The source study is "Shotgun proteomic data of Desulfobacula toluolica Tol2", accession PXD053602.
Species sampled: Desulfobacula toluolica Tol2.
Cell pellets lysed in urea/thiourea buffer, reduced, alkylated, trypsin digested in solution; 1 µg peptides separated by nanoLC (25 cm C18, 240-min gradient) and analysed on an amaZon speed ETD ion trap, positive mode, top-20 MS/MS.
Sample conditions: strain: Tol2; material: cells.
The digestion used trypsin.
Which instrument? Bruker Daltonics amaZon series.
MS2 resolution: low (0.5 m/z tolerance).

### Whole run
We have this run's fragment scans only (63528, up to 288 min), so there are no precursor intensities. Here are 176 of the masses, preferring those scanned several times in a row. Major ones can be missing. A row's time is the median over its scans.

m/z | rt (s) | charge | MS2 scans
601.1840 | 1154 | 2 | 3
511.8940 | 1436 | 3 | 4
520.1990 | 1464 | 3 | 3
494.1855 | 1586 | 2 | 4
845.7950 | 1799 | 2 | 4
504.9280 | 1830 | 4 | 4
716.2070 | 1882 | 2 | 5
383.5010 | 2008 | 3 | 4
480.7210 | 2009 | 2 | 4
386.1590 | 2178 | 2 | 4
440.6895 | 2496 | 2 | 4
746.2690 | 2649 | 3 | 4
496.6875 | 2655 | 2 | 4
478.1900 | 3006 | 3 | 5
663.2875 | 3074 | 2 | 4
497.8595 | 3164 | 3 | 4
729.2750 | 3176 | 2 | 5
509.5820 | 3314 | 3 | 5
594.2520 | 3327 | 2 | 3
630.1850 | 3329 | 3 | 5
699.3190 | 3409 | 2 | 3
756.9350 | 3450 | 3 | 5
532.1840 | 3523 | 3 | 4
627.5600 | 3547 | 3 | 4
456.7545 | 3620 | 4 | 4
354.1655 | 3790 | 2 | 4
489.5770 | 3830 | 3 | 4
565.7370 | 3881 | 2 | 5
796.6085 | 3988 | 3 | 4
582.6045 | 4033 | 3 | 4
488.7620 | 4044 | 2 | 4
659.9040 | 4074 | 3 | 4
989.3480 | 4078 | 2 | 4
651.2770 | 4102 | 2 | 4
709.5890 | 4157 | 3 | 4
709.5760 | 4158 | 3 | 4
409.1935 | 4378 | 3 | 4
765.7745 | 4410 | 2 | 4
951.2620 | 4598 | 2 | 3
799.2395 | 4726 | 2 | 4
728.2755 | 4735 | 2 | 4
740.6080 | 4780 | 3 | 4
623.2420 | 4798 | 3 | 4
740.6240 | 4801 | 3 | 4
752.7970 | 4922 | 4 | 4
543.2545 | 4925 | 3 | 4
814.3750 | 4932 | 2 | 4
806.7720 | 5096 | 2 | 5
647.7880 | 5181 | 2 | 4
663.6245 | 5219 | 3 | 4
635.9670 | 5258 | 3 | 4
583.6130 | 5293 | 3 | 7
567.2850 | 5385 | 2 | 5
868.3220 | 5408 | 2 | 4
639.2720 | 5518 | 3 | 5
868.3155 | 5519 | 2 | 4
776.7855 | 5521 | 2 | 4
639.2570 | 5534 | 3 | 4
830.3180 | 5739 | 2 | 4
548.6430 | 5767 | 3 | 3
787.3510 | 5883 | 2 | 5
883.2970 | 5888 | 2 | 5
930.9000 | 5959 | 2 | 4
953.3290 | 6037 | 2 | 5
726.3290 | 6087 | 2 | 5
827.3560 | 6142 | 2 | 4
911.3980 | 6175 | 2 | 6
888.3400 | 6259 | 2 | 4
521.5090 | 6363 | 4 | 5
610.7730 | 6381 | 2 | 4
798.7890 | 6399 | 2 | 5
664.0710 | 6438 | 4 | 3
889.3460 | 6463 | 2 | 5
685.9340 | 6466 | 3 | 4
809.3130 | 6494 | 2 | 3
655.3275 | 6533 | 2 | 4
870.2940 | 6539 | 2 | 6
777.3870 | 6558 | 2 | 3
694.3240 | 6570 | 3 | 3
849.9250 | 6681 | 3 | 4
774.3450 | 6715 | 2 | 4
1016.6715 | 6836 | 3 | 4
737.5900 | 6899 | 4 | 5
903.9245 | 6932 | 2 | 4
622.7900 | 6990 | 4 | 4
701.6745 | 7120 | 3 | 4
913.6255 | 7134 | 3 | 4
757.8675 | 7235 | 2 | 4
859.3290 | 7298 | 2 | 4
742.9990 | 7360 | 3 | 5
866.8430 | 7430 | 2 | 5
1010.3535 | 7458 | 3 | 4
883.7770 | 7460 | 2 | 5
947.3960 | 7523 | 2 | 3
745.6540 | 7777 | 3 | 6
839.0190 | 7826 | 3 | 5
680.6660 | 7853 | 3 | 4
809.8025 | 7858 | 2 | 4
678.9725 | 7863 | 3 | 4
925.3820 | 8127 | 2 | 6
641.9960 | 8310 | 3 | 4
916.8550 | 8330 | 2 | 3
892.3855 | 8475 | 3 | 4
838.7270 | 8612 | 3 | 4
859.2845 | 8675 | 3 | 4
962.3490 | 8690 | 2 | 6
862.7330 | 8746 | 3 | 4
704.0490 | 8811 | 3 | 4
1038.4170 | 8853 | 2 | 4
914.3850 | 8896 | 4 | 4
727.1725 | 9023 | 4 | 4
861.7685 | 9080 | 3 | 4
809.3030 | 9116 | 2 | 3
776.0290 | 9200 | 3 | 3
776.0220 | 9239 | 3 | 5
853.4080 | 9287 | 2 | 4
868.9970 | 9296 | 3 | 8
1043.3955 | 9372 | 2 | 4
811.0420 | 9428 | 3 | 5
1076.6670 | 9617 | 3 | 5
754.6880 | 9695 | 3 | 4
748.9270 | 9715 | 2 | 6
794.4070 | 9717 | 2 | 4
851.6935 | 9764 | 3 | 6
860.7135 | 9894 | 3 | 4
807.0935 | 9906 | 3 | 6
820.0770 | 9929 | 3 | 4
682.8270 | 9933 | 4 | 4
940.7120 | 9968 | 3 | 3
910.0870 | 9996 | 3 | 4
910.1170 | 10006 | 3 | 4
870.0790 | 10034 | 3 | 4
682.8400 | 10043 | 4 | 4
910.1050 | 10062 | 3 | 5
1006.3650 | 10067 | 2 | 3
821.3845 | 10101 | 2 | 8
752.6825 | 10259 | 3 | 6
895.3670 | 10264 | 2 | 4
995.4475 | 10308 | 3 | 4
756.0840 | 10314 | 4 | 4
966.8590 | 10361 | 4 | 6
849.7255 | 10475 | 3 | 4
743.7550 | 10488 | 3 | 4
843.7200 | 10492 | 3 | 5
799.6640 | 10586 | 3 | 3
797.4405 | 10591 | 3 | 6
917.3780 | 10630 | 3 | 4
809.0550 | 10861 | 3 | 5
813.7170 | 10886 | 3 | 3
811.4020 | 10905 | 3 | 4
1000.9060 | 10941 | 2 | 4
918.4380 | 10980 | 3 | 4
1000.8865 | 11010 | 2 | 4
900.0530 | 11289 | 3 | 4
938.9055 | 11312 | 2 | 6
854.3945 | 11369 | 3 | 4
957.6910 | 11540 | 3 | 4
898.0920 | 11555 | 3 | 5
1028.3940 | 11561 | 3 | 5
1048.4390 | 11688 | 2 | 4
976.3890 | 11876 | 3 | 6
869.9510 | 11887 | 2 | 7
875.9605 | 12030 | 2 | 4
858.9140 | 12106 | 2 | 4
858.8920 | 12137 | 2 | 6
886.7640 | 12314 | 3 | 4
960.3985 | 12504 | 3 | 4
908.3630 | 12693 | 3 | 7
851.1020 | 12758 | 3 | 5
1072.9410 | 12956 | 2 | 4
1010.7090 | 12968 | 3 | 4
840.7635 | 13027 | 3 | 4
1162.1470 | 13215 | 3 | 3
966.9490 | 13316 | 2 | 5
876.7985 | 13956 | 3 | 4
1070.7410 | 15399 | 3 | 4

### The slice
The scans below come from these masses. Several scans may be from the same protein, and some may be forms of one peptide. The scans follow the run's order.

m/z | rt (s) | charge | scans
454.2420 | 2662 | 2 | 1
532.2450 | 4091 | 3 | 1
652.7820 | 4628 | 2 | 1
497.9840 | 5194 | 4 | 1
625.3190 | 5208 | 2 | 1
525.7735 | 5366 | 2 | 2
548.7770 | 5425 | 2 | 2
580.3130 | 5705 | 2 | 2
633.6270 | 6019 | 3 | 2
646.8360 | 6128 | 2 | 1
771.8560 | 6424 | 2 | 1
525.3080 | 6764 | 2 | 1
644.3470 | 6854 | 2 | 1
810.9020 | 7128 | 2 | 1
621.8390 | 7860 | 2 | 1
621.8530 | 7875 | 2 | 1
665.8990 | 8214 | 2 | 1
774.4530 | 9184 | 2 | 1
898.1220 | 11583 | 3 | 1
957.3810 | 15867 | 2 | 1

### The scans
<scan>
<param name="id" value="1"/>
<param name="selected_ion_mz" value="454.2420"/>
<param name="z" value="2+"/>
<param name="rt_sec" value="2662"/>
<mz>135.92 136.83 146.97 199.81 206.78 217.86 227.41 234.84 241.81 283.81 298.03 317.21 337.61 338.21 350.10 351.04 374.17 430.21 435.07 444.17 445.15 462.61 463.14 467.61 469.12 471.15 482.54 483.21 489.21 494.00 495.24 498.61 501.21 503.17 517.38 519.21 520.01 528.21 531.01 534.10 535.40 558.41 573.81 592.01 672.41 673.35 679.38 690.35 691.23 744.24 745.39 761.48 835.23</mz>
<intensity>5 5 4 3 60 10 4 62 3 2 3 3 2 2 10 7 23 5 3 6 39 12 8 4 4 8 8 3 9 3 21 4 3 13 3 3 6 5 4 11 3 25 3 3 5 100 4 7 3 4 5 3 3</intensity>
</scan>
Explained peaks:
146.97	y1 +K
217.86	y2 +A
317.21	y3 +V
374.17	y4 +G
558.41	y6 +LA
673.35	y7 +D
234.84	b2 +YA
350.10	b3 +D
463.14	b4 +L
534.10	b5 +A
690.35	b7 +GV
761.48	b8 +A
672.41	b7-H2O
206.78	a2
691.23	b7+i
Leading candidate: YADLAGVAK (confidence 0.99)
Source protein: 3-methyl-2-oxobutanoate hydroxymethyltransferase (panB, K0NQW1)

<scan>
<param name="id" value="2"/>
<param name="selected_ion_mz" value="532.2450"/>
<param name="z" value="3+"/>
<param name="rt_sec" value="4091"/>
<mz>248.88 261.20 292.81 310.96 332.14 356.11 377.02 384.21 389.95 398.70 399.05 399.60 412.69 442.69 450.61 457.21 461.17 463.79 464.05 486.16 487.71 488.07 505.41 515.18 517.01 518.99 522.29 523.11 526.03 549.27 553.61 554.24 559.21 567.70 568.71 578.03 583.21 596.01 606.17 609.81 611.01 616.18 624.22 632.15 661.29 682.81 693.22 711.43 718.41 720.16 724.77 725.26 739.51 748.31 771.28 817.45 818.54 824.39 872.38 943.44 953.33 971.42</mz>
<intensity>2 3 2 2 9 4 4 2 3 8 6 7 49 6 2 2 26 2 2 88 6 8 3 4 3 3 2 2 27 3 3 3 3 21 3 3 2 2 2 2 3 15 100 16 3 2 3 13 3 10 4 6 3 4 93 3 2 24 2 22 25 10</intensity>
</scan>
Explained peaks:
824.39	y7
412.69	y7^2
554.24	y9^2 +PW
488.07	b5
771.28	b7 +PW
720.16	y6-NH3
356.11	b4-H2O
Leading candidate: SAQSNPWSESNFLK (confidence 0.40) or something else (confidence 0.60)
Source protein: Conserved uncharacterized protein (TOL2_C01820, K0NH68), if the peptide is right

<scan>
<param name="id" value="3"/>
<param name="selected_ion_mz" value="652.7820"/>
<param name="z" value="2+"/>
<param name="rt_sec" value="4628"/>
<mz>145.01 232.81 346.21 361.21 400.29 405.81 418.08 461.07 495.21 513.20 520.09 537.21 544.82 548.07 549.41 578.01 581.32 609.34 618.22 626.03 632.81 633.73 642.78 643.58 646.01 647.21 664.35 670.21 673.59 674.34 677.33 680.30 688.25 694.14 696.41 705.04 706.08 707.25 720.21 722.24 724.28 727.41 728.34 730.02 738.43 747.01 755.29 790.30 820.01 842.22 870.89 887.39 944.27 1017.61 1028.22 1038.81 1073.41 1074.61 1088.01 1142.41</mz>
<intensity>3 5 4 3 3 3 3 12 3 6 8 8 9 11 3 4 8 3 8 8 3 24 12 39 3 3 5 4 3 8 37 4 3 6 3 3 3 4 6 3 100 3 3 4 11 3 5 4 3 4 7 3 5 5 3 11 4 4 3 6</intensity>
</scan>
Explained peaks:
361.21	y3 +GER
724.28	y6 +SFE
887.39	y7 +Y
1073.41	y8 +W
537.21	y8^2
609.34	y10^2 +GS
145.01	b2 +SG
418.08	b4 +SW
581.32	b5 +Y
944.27	b8 +SFE
707.25	y6-NH3
1142.41	y9-H2O
643.58	precursor-H2O^2
Leading candidate: SGSWYSFEGER (confidence 0.60) or something else (confidence 0.40)
Source protein: Protein RecA (recA, K0NQE9), if the peptide is right

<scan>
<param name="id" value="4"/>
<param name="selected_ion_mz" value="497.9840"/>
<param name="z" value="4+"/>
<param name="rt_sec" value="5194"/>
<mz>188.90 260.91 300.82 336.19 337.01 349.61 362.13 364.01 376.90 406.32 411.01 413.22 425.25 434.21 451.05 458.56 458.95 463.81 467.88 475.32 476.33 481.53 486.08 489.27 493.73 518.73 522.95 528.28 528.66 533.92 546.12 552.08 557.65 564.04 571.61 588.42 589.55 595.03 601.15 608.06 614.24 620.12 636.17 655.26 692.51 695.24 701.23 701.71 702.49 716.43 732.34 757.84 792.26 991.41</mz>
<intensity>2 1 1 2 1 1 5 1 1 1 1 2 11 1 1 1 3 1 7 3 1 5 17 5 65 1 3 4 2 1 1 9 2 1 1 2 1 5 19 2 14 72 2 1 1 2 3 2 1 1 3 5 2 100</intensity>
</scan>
Explained peaks:
362.13	y4
475.32	y5 +L
588.42	y6 +I
528.28	y15^3
552.08	y16^3 +A
620.12	y18^3 +GF
601.15	b6
425.25	b12^3
701.23	b13^2 +Q
467.88	b13^3
757.84	b14^2 +I
493.73	precursor-H2O^4
476.33	y5+i
Leading candidate: MGFAGHTATHDFQILSAGK (confidence 0.99)
Source protein: AtoD: acyl CoA:acetate/3-ketoacid CoA transferase, alpha subunit (atoD, K0NMI6)

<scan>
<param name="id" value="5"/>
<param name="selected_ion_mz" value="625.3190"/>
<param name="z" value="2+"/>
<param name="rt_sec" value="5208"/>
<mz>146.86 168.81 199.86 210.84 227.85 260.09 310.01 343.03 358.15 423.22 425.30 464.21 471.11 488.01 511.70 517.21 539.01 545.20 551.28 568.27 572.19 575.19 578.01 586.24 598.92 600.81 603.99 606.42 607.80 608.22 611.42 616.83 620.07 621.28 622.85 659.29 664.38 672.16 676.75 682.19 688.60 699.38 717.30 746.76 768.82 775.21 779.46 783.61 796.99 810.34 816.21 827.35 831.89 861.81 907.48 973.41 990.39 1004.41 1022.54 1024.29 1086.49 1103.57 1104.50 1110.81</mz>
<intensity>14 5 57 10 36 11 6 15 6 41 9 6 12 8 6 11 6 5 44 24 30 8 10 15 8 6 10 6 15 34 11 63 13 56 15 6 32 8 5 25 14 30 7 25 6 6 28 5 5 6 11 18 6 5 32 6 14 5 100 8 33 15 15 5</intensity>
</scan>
Explained peaks:
260.09	y2 +LK
423.22	y3 +Y
551.28	y4 +Q
664.38	y5 +I
779.46	y6 +D
907.48	y7 +Q
1022.54	y8 +D
511.70	y8^2
343.03	b3 +NLD
471.11	b4 +Q
586.24	b5 +D
699.38	b6 +I
827.35	b7 +Q
990.39	b8 +Y
1103.57	b9 +L
1004.41	y8-H2O
682.19	b6-NH3
810.34	b7-NH3
973.41	b8-NH3
1086.49	b9-NH3
568.27	y9^2 or b5-H2O
Leading candidate: NLDQDIQYLK (confidence 0.99)
Source protein: Methylenetetrahydrofolate reductase (metF3, K0NML3)

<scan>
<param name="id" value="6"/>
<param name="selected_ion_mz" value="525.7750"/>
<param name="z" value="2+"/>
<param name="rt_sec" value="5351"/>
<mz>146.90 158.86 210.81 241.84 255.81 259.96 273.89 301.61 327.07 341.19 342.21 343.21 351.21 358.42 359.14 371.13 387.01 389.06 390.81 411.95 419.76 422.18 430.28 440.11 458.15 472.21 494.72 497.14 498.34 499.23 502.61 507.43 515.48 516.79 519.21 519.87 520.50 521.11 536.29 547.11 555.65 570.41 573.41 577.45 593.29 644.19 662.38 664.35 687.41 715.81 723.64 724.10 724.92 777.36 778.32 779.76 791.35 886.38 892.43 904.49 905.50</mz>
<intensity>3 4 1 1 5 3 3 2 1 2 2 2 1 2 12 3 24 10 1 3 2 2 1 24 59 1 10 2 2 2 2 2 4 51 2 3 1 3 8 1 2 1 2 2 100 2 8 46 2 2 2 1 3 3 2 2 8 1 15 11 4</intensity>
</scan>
Explained peaks:
146.90	y1 +K
259.96	y2 +L
389.06	y3 +E
536.29	y4 +F
593.29	y5 +G
664.35	y6 +A
777.36	y7 +L
892.43	y8 +D
158.86	b2 +GT
273.89	b3 +D
387.01	b4 +L
458.15	b5 +A
662.38	b7 +GF
791.35	b8 +E
904.49	b9 +L
371.13	y3-H2O
519.21	y4-NH3
440.11	b5-H2O
644.19	b7-H2O
359.14	a4
516.79	precursor-H2O^2
905.50	b9+i
Leading candidate: GTDLAGFELK (confidence 0.99)
Source protein: Methylenetetrahydrofolate reductase (metF5, K0NL76)

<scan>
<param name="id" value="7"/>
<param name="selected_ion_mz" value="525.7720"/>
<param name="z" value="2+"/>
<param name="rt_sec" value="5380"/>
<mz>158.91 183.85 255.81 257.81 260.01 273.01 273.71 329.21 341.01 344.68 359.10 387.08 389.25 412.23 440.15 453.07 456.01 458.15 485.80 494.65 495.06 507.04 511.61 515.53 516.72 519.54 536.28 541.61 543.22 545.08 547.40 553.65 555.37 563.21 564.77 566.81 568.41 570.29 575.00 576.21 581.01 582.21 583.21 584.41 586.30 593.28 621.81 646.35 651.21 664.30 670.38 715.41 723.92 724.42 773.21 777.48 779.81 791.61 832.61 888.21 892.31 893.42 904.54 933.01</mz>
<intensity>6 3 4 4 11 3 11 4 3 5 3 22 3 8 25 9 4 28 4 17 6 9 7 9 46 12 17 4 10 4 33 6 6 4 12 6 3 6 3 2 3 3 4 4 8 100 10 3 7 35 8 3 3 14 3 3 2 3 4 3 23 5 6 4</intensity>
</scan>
The same precursor as scan 6 and at about the same time. Recurring here: that scan's b4, b5, y2, y4, y5, y6, y7 and y8.
Explained peaks:
260.01	y2 +LK
536.28	y4 +FE
593.28	y5 +G
664.30	y6 +A
777.48	y7 +L
892.31	y8 +D
158.91	b2 +GT
387.08	b4 +DL
458.15	b5 +A
646.35	y6-H2O
440.15	b5-H2O
773.21	b8-H2O
359.10	a4
516.72	precursor-H2O^2
893.42	y8+i
Leading candidate: GTDLAGFELK (confidence 0.99)
Source protein: Methylenetetrahydrofolate reductase (metF5, K0NL76)

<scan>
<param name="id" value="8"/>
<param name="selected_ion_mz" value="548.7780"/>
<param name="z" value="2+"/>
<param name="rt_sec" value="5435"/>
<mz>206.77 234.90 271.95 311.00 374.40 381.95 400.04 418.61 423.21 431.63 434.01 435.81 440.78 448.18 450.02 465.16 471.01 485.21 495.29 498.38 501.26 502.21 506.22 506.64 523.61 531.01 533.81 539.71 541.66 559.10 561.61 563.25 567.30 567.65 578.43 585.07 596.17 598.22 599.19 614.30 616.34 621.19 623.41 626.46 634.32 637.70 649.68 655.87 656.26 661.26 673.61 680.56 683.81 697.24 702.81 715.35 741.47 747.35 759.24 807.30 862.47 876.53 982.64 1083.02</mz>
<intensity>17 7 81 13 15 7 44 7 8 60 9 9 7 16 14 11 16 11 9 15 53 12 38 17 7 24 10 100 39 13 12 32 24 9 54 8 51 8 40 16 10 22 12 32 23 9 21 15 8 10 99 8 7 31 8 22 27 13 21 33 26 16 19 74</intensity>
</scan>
Explained peaks:
271.95	y2 +PR
400.04	y3 +Q
501.26	y4 +T
614.30	y5 +L
715.35	y6 +T
862.47	y7 +F
431.63	y7^2
234.90	b2 +SF
381.95	b3 +F
596.17	b5 +TL
697.24	b6 +T
465.16	b4-H2O
807.30	b7-H2O
539.71	precursor-H2O^2
502.21	y4+i
Leading candidate: SFFTLTQPR (confidence 0.99)
Source protein: RnfC: precicted electron transport complex protein RnfC (rnfC, K0NK53)

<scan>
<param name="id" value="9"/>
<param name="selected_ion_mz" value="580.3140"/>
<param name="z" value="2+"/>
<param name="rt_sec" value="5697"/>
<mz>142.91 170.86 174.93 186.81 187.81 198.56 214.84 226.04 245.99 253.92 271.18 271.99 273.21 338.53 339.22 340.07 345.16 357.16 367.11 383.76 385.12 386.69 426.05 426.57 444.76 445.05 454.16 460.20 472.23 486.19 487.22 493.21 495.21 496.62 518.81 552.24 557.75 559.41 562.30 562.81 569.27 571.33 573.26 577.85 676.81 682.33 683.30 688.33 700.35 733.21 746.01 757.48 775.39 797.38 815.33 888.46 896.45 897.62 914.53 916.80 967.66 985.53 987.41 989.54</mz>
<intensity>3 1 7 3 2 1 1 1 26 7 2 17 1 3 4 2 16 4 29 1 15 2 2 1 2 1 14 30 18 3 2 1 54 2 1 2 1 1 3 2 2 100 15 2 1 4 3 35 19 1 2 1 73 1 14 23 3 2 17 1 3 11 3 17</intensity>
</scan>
Explained peaks:
174.93	y1 +R
245.99	y2 +A
345.16	y3 +V
460.20	y4 +D
573.26	y5 +L
688.33	y6 +D
775.39	y7 +S
888.46	y8 +I
989.54	y9 +T
495.21	y9^2
271.99	b3 +GIT
385.12	b4 +I
472.23	b5 +S
700.35	b7 +DL
815.33	b8 +D
914.53	b9 +V
985.53	b10 +A
486.19	y9-H2O^2
367.11	b4-H2O
454.16	b5-H2O
682.33	b7-H2O
896.45	b9-H2O
357.16	a4
571.33	precursor-H2O^2
897.62	b9-H2O+i
Leading candidate: GITISDLDVAR (confidence 0.99)
Source protein: AtoD: acyl CoA:acetate/3-ketoacid CoA transferase, alpha subunit (atoD, K0NMI6)

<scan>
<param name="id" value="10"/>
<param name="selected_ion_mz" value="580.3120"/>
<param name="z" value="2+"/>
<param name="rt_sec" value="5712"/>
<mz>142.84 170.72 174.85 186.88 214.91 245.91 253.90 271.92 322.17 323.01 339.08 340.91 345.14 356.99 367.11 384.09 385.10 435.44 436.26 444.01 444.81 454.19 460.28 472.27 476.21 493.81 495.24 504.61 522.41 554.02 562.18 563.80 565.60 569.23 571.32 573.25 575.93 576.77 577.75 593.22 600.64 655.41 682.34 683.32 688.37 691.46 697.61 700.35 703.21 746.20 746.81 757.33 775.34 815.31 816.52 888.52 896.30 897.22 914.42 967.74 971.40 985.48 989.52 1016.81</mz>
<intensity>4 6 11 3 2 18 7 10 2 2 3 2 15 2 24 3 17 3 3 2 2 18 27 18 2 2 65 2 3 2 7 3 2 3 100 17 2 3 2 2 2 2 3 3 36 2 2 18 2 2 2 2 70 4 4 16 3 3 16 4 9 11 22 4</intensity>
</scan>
Same precursor as scan 9 and at about the same time. Recurring here: that scan's y3, y4, y5, y6, y7, y8, y9 and y9^2.
Explained peaks:
174.85	y1 +R
245.91	y2 +A
345.14	y3 +V
460.28	y4 +D
573.25	y5 +L
688.37	y6 +D
775.34	y7 +S
888.52	y8 +I
444.81	y8^2
989.52	y9 +T
495.24	y9^2
271.92	b3 +GIT
385.10	b4 +I
472.27	b5 +S
700.35	b7 +DL
815.31	b8 +D
914.42	b9 +V
985.48	b10 +A
757.33	y7-H2O
971.40	y9-H2O
367.11	b4-H2O
454.19	b5-H2O
569.23	b6-H2O
682.34	b7-H2O
896.30	b9-H2O
571.32	precursor-H2O^2
Leading candidate: GITISDLDVAR (confidence 0.99)
Source protein: AtoD: acyl CoA:acetate/3-ketoacid CoA transferase, alpha subunit (atoD, K0NMI6)

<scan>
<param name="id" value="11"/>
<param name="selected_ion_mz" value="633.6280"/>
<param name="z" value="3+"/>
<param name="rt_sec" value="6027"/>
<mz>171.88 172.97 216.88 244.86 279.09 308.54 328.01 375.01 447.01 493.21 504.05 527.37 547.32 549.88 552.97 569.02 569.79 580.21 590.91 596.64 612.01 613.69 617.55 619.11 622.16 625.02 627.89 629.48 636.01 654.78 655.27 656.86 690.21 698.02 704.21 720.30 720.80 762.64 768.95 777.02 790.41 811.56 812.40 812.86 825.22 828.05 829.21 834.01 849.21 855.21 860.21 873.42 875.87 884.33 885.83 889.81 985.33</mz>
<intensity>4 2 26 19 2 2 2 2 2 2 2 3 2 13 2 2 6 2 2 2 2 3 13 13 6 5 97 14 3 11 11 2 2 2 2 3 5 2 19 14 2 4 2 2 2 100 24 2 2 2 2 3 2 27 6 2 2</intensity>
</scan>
Explained peaks:
569.79	y9^2
619.11	y10^2 +V
654.78	y11^2 +A
720.30	y12^2 +M
828.05	y14^2 +TN
884.33	y15^2 +I
627.89	precursor-H2O^3
Leading candidate: MITNMAVMDFEPESKR (confidence 0.98)
Source protein: GctA3: glutaconate CoA-transferase, subunit A (gctA3, K0NFL4)

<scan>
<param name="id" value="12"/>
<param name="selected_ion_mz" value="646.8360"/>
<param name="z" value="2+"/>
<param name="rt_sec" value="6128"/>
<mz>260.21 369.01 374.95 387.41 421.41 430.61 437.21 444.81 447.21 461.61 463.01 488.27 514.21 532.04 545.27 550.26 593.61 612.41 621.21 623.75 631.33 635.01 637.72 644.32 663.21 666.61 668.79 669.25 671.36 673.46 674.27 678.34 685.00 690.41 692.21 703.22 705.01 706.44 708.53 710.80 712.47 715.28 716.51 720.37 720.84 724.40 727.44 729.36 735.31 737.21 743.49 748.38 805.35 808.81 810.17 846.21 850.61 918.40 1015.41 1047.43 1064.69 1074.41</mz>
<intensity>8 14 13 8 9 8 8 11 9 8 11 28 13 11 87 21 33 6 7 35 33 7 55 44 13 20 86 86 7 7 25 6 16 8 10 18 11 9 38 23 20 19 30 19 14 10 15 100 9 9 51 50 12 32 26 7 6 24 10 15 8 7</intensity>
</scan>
Explained peaks:
488.27	y4
545.27	y5 +G
644.32	y6 +V
743.49	y7 +V
1064.69	y10 +ASY
550.26	b5
748.38	b7 +VV
805.35	b8 +G
918.40	b9 +L
1047.43	b10 +E
631.33	b6-H2O
720.37	a7
637.72	precursor-H2O^2
Leading candidate: LDASYVVGLEAR (confidence 0.99)
Source protein: AtoD: acyl CoA:acetate/3-ketoacid CoA transferase, alpha subunit (atoD, K0NMI6)

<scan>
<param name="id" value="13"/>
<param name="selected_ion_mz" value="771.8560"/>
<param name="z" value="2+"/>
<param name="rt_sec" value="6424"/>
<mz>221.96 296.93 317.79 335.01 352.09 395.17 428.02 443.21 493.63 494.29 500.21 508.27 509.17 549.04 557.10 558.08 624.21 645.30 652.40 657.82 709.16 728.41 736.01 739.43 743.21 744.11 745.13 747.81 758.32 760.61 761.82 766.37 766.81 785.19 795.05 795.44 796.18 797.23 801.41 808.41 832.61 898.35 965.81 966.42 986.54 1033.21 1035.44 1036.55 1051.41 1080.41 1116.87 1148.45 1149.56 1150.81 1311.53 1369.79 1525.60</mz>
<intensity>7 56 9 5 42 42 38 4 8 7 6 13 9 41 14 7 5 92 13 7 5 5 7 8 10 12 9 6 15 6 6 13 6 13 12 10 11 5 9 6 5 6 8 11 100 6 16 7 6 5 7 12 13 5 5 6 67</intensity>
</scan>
Explained peaks:
395.17	y3 +YGR
508.27	y4 +I
645.30	y5 +H
758.32	y6 +I
986.54	y8 +PM
493.63	y8^2
652.40	y11^2 +GME
296.93	b3 +[Gln->pyro-Glu]-QQG
428.02	b4 +M
557.10	b5 +E
785.19	b7 +PM
898.35	b8 +I
1035.44	b9 +H
1148.45	b10 +I
1311.53	b11 +Y
221.96	b2-H2O
558.08	b5+i
1036.55	b9+i
Leading candidate: [Gln->pyro-Glu]-QQGMEPMIHIYGR (confidence 0.99)
Source protein: Methylenetetrahydrofolate reductase (metF5, K0NL76)

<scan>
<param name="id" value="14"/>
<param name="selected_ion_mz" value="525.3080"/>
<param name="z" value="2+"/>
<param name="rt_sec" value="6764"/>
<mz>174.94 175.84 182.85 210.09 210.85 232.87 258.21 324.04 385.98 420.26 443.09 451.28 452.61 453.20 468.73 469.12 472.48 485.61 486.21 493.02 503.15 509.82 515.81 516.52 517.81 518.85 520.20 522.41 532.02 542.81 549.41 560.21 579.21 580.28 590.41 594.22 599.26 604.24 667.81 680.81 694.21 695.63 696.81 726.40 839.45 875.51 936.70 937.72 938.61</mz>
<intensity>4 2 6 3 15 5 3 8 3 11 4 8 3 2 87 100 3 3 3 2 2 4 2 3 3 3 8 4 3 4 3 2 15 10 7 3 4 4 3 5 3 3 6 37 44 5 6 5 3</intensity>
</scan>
Explained peaks:
174.94	y1 +R
451.28	y3 +YI
579.21	y4 +Q
726.40	y5 +F
839.45	y6 +I
420.26	y6^2
469.12	y7^2 +P
210.85	b2 +IP
324.04	b3 +I
599.26	b5 +FQ
875.51	b7 +YI
453.20	b4-H2O
Leading candidate: IPIFQYIR (confidence 0.99)
Source protein: RnfC: precicted electron transport complex protein RnfC (rnfC, K0NK53)

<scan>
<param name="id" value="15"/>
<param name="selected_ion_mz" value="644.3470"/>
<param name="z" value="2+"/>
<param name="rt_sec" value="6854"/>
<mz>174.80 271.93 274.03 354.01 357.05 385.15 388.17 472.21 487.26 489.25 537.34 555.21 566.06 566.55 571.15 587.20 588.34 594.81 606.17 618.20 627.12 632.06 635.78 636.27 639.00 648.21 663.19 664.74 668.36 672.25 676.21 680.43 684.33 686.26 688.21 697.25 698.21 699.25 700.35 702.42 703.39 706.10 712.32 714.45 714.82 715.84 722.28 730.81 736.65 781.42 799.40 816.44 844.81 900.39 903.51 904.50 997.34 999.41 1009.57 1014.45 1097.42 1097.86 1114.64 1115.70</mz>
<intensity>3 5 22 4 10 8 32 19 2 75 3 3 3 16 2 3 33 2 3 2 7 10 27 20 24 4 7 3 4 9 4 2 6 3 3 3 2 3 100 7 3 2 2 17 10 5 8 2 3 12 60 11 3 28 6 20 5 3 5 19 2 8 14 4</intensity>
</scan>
Explained peaks:
274.03	y2 +VR
388.17	y3 +N
489.25	y4 +T
588.34	y5 +V
816.44	y7 +DL
903.51	y8 +S
566.55	y10^2 +DI
385.15	b4
472.21	b5 +S
587.20	b6 +D
700.35	b7 +L
799.40	b8 +V
900.39	b9 +T
1014.45	b10 +N
684.33	y6-NH3
1114.64	y10-NH3
781.42	b8-H2O
636.27	precursor-NH3^2
1115.70	y10-NH3+i
Leading candidate: GVDISDLVTNVR (confidence 0.99)
Source protein: Methylenetetrahydrofolate reductase (metF5, K0NL76)

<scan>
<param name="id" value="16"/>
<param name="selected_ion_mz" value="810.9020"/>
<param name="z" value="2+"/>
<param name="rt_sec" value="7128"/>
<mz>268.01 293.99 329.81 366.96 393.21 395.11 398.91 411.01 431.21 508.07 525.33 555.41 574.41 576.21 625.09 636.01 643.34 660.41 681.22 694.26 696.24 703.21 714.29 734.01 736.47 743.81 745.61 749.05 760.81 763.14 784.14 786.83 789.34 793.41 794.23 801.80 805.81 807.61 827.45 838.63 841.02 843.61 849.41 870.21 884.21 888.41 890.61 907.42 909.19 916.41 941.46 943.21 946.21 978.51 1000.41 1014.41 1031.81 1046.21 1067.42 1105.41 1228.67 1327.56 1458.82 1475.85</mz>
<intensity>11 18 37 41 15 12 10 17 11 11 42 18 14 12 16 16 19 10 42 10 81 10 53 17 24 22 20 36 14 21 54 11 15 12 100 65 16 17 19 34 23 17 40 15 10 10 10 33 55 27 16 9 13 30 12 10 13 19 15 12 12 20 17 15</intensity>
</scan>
Explained peaks:
293.99	y2 +FK
393.21	y3 +V
508.07	y4 +D
794.23	y7 +NDG
907.42	y8 +I
978.51	y9 +A
643.34	b6
714.29	b7 +A
827.45	b8 +I
941.46	b9 +N
1228.67	b12 +DGD
1327.56	b13 +V
696.24	b7-H2O
431.21	a4
801.80	precursor-H2O^2
Leading candidate: TIDEALAINDGDVFK (confidence 0.99)
Source protein: NifU: predicted iron-sulfur cluster assembly protein (nifU, K0NMA2)

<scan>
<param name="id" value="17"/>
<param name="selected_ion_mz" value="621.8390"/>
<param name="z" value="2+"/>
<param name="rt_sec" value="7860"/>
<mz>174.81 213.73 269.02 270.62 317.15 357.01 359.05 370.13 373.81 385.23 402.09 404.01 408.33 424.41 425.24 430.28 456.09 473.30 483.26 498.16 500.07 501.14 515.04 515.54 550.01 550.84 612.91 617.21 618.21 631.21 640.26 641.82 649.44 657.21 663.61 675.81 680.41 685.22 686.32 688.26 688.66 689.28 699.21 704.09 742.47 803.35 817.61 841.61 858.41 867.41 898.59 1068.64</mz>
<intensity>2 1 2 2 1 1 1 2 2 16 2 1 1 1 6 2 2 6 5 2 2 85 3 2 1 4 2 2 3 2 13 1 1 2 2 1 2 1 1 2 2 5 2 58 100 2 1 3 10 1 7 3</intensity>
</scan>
Explained peaks:
385.23	y3 +PIR
742.47	y6 +PFL
841.61	y7 +V
898.59	y8 +G
550.84	y10^2 +AM
402.09	b5
501.14	b6 +V
858.41	b9 +PFL
1068.64	b11 +PI
483.26	b6-H2O
473.30	a6
Leading candidate: AAAMGVPFLPIR (confidence 0.99)
Source protein: AtoD: acyl CoA:acetate/3-ketoacid CoA transferase, alpha subunit (atoD, K0NMI6)

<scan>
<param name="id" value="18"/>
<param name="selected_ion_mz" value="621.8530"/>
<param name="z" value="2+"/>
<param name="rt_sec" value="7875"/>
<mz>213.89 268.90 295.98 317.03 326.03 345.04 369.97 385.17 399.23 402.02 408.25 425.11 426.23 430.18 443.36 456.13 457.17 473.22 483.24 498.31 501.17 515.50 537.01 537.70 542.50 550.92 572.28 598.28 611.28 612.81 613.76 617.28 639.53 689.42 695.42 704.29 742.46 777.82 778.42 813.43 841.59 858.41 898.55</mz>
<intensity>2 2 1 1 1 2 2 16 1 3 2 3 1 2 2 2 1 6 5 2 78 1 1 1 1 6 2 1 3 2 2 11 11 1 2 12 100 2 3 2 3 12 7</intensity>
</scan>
The same precursor as scan 17 and at about the same time. Recurring here: scan 17's b5, b6, b9, y3, y6, y7, y8 and y10^2.
Explained peaks:
385.17	y3 +PIR
498.31	y4 +L
742.46	y6 +PF
841.59	y7 +V
898.55	y8 +G
550.92	y10^2 +AM
345.04	b4
402.02	b5 +G
501.17	b6 +V
598.28	b7 +P
858.41	b9 +FL
483.24	b6-H2O
473.22	a6
Leading candidate: AAAMGVPFLPIR (confidence 0.99)
Source protein: AtoD: acyl CoA:acetate/3-ketoacid CoA transferase, alpha subunit (atoD, K0NMI6)

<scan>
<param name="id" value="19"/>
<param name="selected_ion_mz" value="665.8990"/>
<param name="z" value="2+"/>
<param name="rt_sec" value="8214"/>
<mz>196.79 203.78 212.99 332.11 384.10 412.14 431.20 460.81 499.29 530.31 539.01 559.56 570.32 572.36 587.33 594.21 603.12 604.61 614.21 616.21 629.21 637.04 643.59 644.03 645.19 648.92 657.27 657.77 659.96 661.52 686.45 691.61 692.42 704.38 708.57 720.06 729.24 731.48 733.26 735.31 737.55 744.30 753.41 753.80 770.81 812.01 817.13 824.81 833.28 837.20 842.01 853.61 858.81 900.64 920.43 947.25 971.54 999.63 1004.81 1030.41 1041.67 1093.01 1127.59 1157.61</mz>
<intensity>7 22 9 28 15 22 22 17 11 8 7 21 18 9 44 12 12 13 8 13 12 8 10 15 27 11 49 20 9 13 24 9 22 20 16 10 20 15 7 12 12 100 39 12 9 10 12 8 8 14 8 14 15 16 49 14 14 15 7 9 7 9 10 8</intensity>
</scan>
Explained peaks:
431.20	y4
530.31	y5 +V
645.19	y6 +D
744.30	y7 +V
971.54	y9 +NI
212.99	b2 +IV
587.33	b5 +FNI
686.45	b6 +V
900.64	b8 +DV
999.63	b9 +V
1127.59	b10 +Q
570.32	b5-NH3
332.11	y3 or a3
Leading candidate: IVFNIVDVVQGK (confidence 0.99)
Source protein: Septum site-determining protein MinD (minD, K0NSV3)

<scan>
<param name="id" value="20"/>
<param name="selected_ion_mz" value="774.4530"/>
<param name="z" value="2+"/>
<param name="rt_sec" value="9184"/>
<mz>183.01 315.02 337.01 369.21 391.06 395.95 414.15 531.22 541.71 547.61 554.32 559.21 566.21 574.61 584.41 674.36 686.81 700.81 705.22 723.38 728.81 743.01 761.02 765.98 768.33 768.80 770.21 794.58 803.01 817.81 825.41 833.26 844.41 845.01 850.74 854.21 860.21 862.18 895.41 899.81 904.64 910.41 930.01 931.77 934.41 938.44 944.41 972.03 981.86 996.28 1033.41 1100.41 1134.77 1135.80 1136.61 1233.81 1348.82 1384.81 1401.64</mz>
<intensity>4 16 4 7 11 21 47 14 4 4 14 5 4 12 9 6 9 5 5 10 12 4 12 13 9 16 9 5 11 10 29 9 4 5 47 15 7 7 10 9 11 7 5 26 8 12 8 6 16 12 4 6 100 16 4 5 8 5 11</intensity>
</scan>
Explained peaks:
391.06	y3 +MLK
554.32	y4 +Y
825.41	y7 +ATV
938.44	y8 +I
1134.77	y10 +PV
1233.81	y11 +V
674.36	y12^2 +N
315.02	b3 +SLN
414.15	b4 +V
723.38	b7 +PVI
794.58	b8 +A
895.41	b9 +T
1401.64	b13
183.01	b2-H2O
395.95	b4-H2O
705.22	b7-H2O
1384.81	b13-NH3
1135.80	y10+i
Leading candidate: SLNVPVIATVYMLK (confidence 0.99)
Source protein: Methylenetetrahydrofolate reductase (metF5, K0NL76)

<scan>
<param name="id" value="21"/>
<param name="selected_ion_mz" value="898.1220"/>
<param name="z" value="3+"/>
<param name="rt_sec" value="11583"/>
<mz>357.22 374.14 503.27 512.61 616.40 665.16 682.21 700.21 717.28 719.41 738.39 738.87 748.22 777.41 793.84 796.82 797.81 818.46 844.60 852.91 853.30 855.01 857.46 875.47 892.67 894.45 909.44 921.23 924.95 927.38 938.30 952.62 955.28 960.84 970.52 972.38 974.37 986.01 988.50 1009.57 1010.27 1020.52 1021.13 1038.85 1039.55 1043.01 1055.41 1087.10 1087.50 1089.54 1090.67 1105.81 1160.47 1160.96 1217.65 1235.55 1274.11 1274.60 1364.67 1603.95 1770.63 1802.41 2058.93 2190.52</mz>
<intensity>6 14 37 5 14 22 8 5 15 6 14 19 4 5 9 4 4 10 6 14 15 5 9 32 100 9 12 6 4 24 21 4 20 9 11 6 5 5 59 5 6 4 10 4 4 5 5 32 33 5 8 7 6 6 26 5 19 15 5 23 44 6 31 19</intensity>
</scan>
Explained peaks:
374.14	y3 +NLK
503.27	y4 +E
616.40	y5 +L
717.28	y6 +T
818.46	y7 +T
1087.50	y10 +VIG
665.16	y13^2 +PSG
738.87	y14^2 +F
1603.95	y16 +GA
974.37	y19^2 +EIT
1089.54	b10
1217.65	b12 +GA
1364.67	b13 +F
938.30	b19^2
1160.47	b23^2
1274.11	b25^2 +NL
357.22	y3-NH3
852.91	y17^2 or b17^2
857.46	y8-H2O or b8-H2O
875.47	y8 or b8
909.44	b18^2 or y18^2
970.52	b9-H2O or y9-H2O
988.50	y9 or b9
Leading candidate: FLEGGELEITGAFPSGVIGTTLENLK (confidence 0.90)
Source protein: Rubrerythrin (rbr, K0NBY8)

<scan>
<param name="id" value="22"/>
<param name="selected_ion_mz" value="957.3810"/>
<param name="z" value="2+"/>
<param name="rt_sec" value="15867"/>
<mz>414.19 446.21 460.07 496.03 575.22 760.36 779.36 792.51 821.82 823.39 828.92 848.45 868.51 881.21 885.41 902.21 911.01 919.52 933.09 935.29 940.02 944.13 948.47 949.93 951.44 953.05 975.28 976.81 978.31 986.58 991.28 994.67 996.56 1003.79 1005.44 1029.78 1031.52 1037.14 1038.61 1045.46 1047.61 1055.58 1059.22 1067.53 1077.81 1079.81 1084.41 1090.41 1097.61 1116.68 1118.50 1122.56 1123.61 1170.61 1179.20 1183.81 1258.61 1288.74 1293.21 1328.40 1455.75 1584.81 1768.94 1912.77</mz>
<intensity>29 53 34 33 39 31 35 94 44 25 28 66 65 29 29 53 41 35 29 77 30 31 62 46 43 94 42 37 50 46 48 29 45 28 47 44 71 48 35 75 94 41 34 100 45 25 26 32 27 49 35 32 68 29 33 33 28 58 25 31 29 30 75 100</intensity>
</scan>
Explained peaks: none
Leading candidate: none found

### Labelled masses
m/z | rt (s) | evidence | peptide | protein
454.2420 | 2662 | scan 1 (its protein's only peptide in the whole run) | YADLAGVAK | panB (rests on one peptide)
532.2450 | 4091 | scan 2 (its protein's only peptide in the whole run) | SAQSNPWSESNFLK (only a guess) | Conserved uncharacterized protein (K0NH68), if the peptide is right (rests on one peptide)
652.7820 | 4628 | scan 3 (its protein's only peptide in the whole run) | SGSWYSFEGER (uncertain) | recA, if the peptide is right (rests on one peptide)
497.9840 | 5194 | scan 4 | MGFAGHTATHDFQILSAGK | atoD
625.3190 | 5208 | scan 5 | NLDQDIQYLK | metF3
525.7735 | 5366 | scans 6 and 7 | GTDLAGFELK | metF5
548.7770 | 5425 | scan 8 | SFFTLTQPR | rnfC
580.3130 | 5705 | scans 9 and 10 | GITISDLDVAR | atoD
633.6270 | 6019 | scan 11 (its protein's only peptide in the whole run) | MITNMAVMDFEPESKR | gctA3 (rests on one peptide)
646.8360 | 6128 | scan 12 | LDASYVVGLEAR | atoD
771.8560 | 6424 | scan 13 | [Gln->pyro-Glu]-QQGMEPMIHIYGR | metF5
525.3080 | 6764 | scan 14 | IPIFQYIR | rnfC
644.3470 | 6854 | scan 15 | GVDISDLVTNVR | metF5
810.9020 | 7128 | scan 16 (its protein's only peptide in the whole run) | TIDEALAINDGDVFK | nifU (rests on one peptide)
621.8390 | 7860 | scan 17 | AAAMGVPFLPIR | atoD
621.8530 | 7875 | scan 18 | AAAMGVPFLPIR | atoD
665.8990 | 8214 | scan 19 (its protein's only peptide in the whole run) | IVFNIVDVVQGK | minD (rests on one peptide)
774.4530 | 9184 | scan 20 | SLNVPVIATVYMLK | metF5
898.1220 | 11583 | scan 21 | FLEGGELEITGAFPSGVIGTTLENLK | rbr
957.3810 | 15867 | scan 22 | unlabelled | -

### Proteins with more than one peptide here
- Scans 4, 9, 10, 12, 17 and 18: 4 peptides of AtoD: acyl CoA:acetate/3-ketoacid CoA transferase, alpha subunit (atoD, K0NMI6). These scans cover residues 78-96, 101-112, 143-154 and 207-217 of its 330 residues.
- Scans 6, 7, 13, 15 and 20: 4 peptides of Methylenetetrahydrofolate reductase (metF5, K0NL76). These scans cover residues 23-34, 66-78, 137-146 and 204-217 of its 290 residues.
- Scans 8 and 14: 2 peptides of RnfC: precicted electron transport complex protein RnfC (rnfC, K0NK53). These scans cover residues 5-13 and 400-407 of its 420 residues.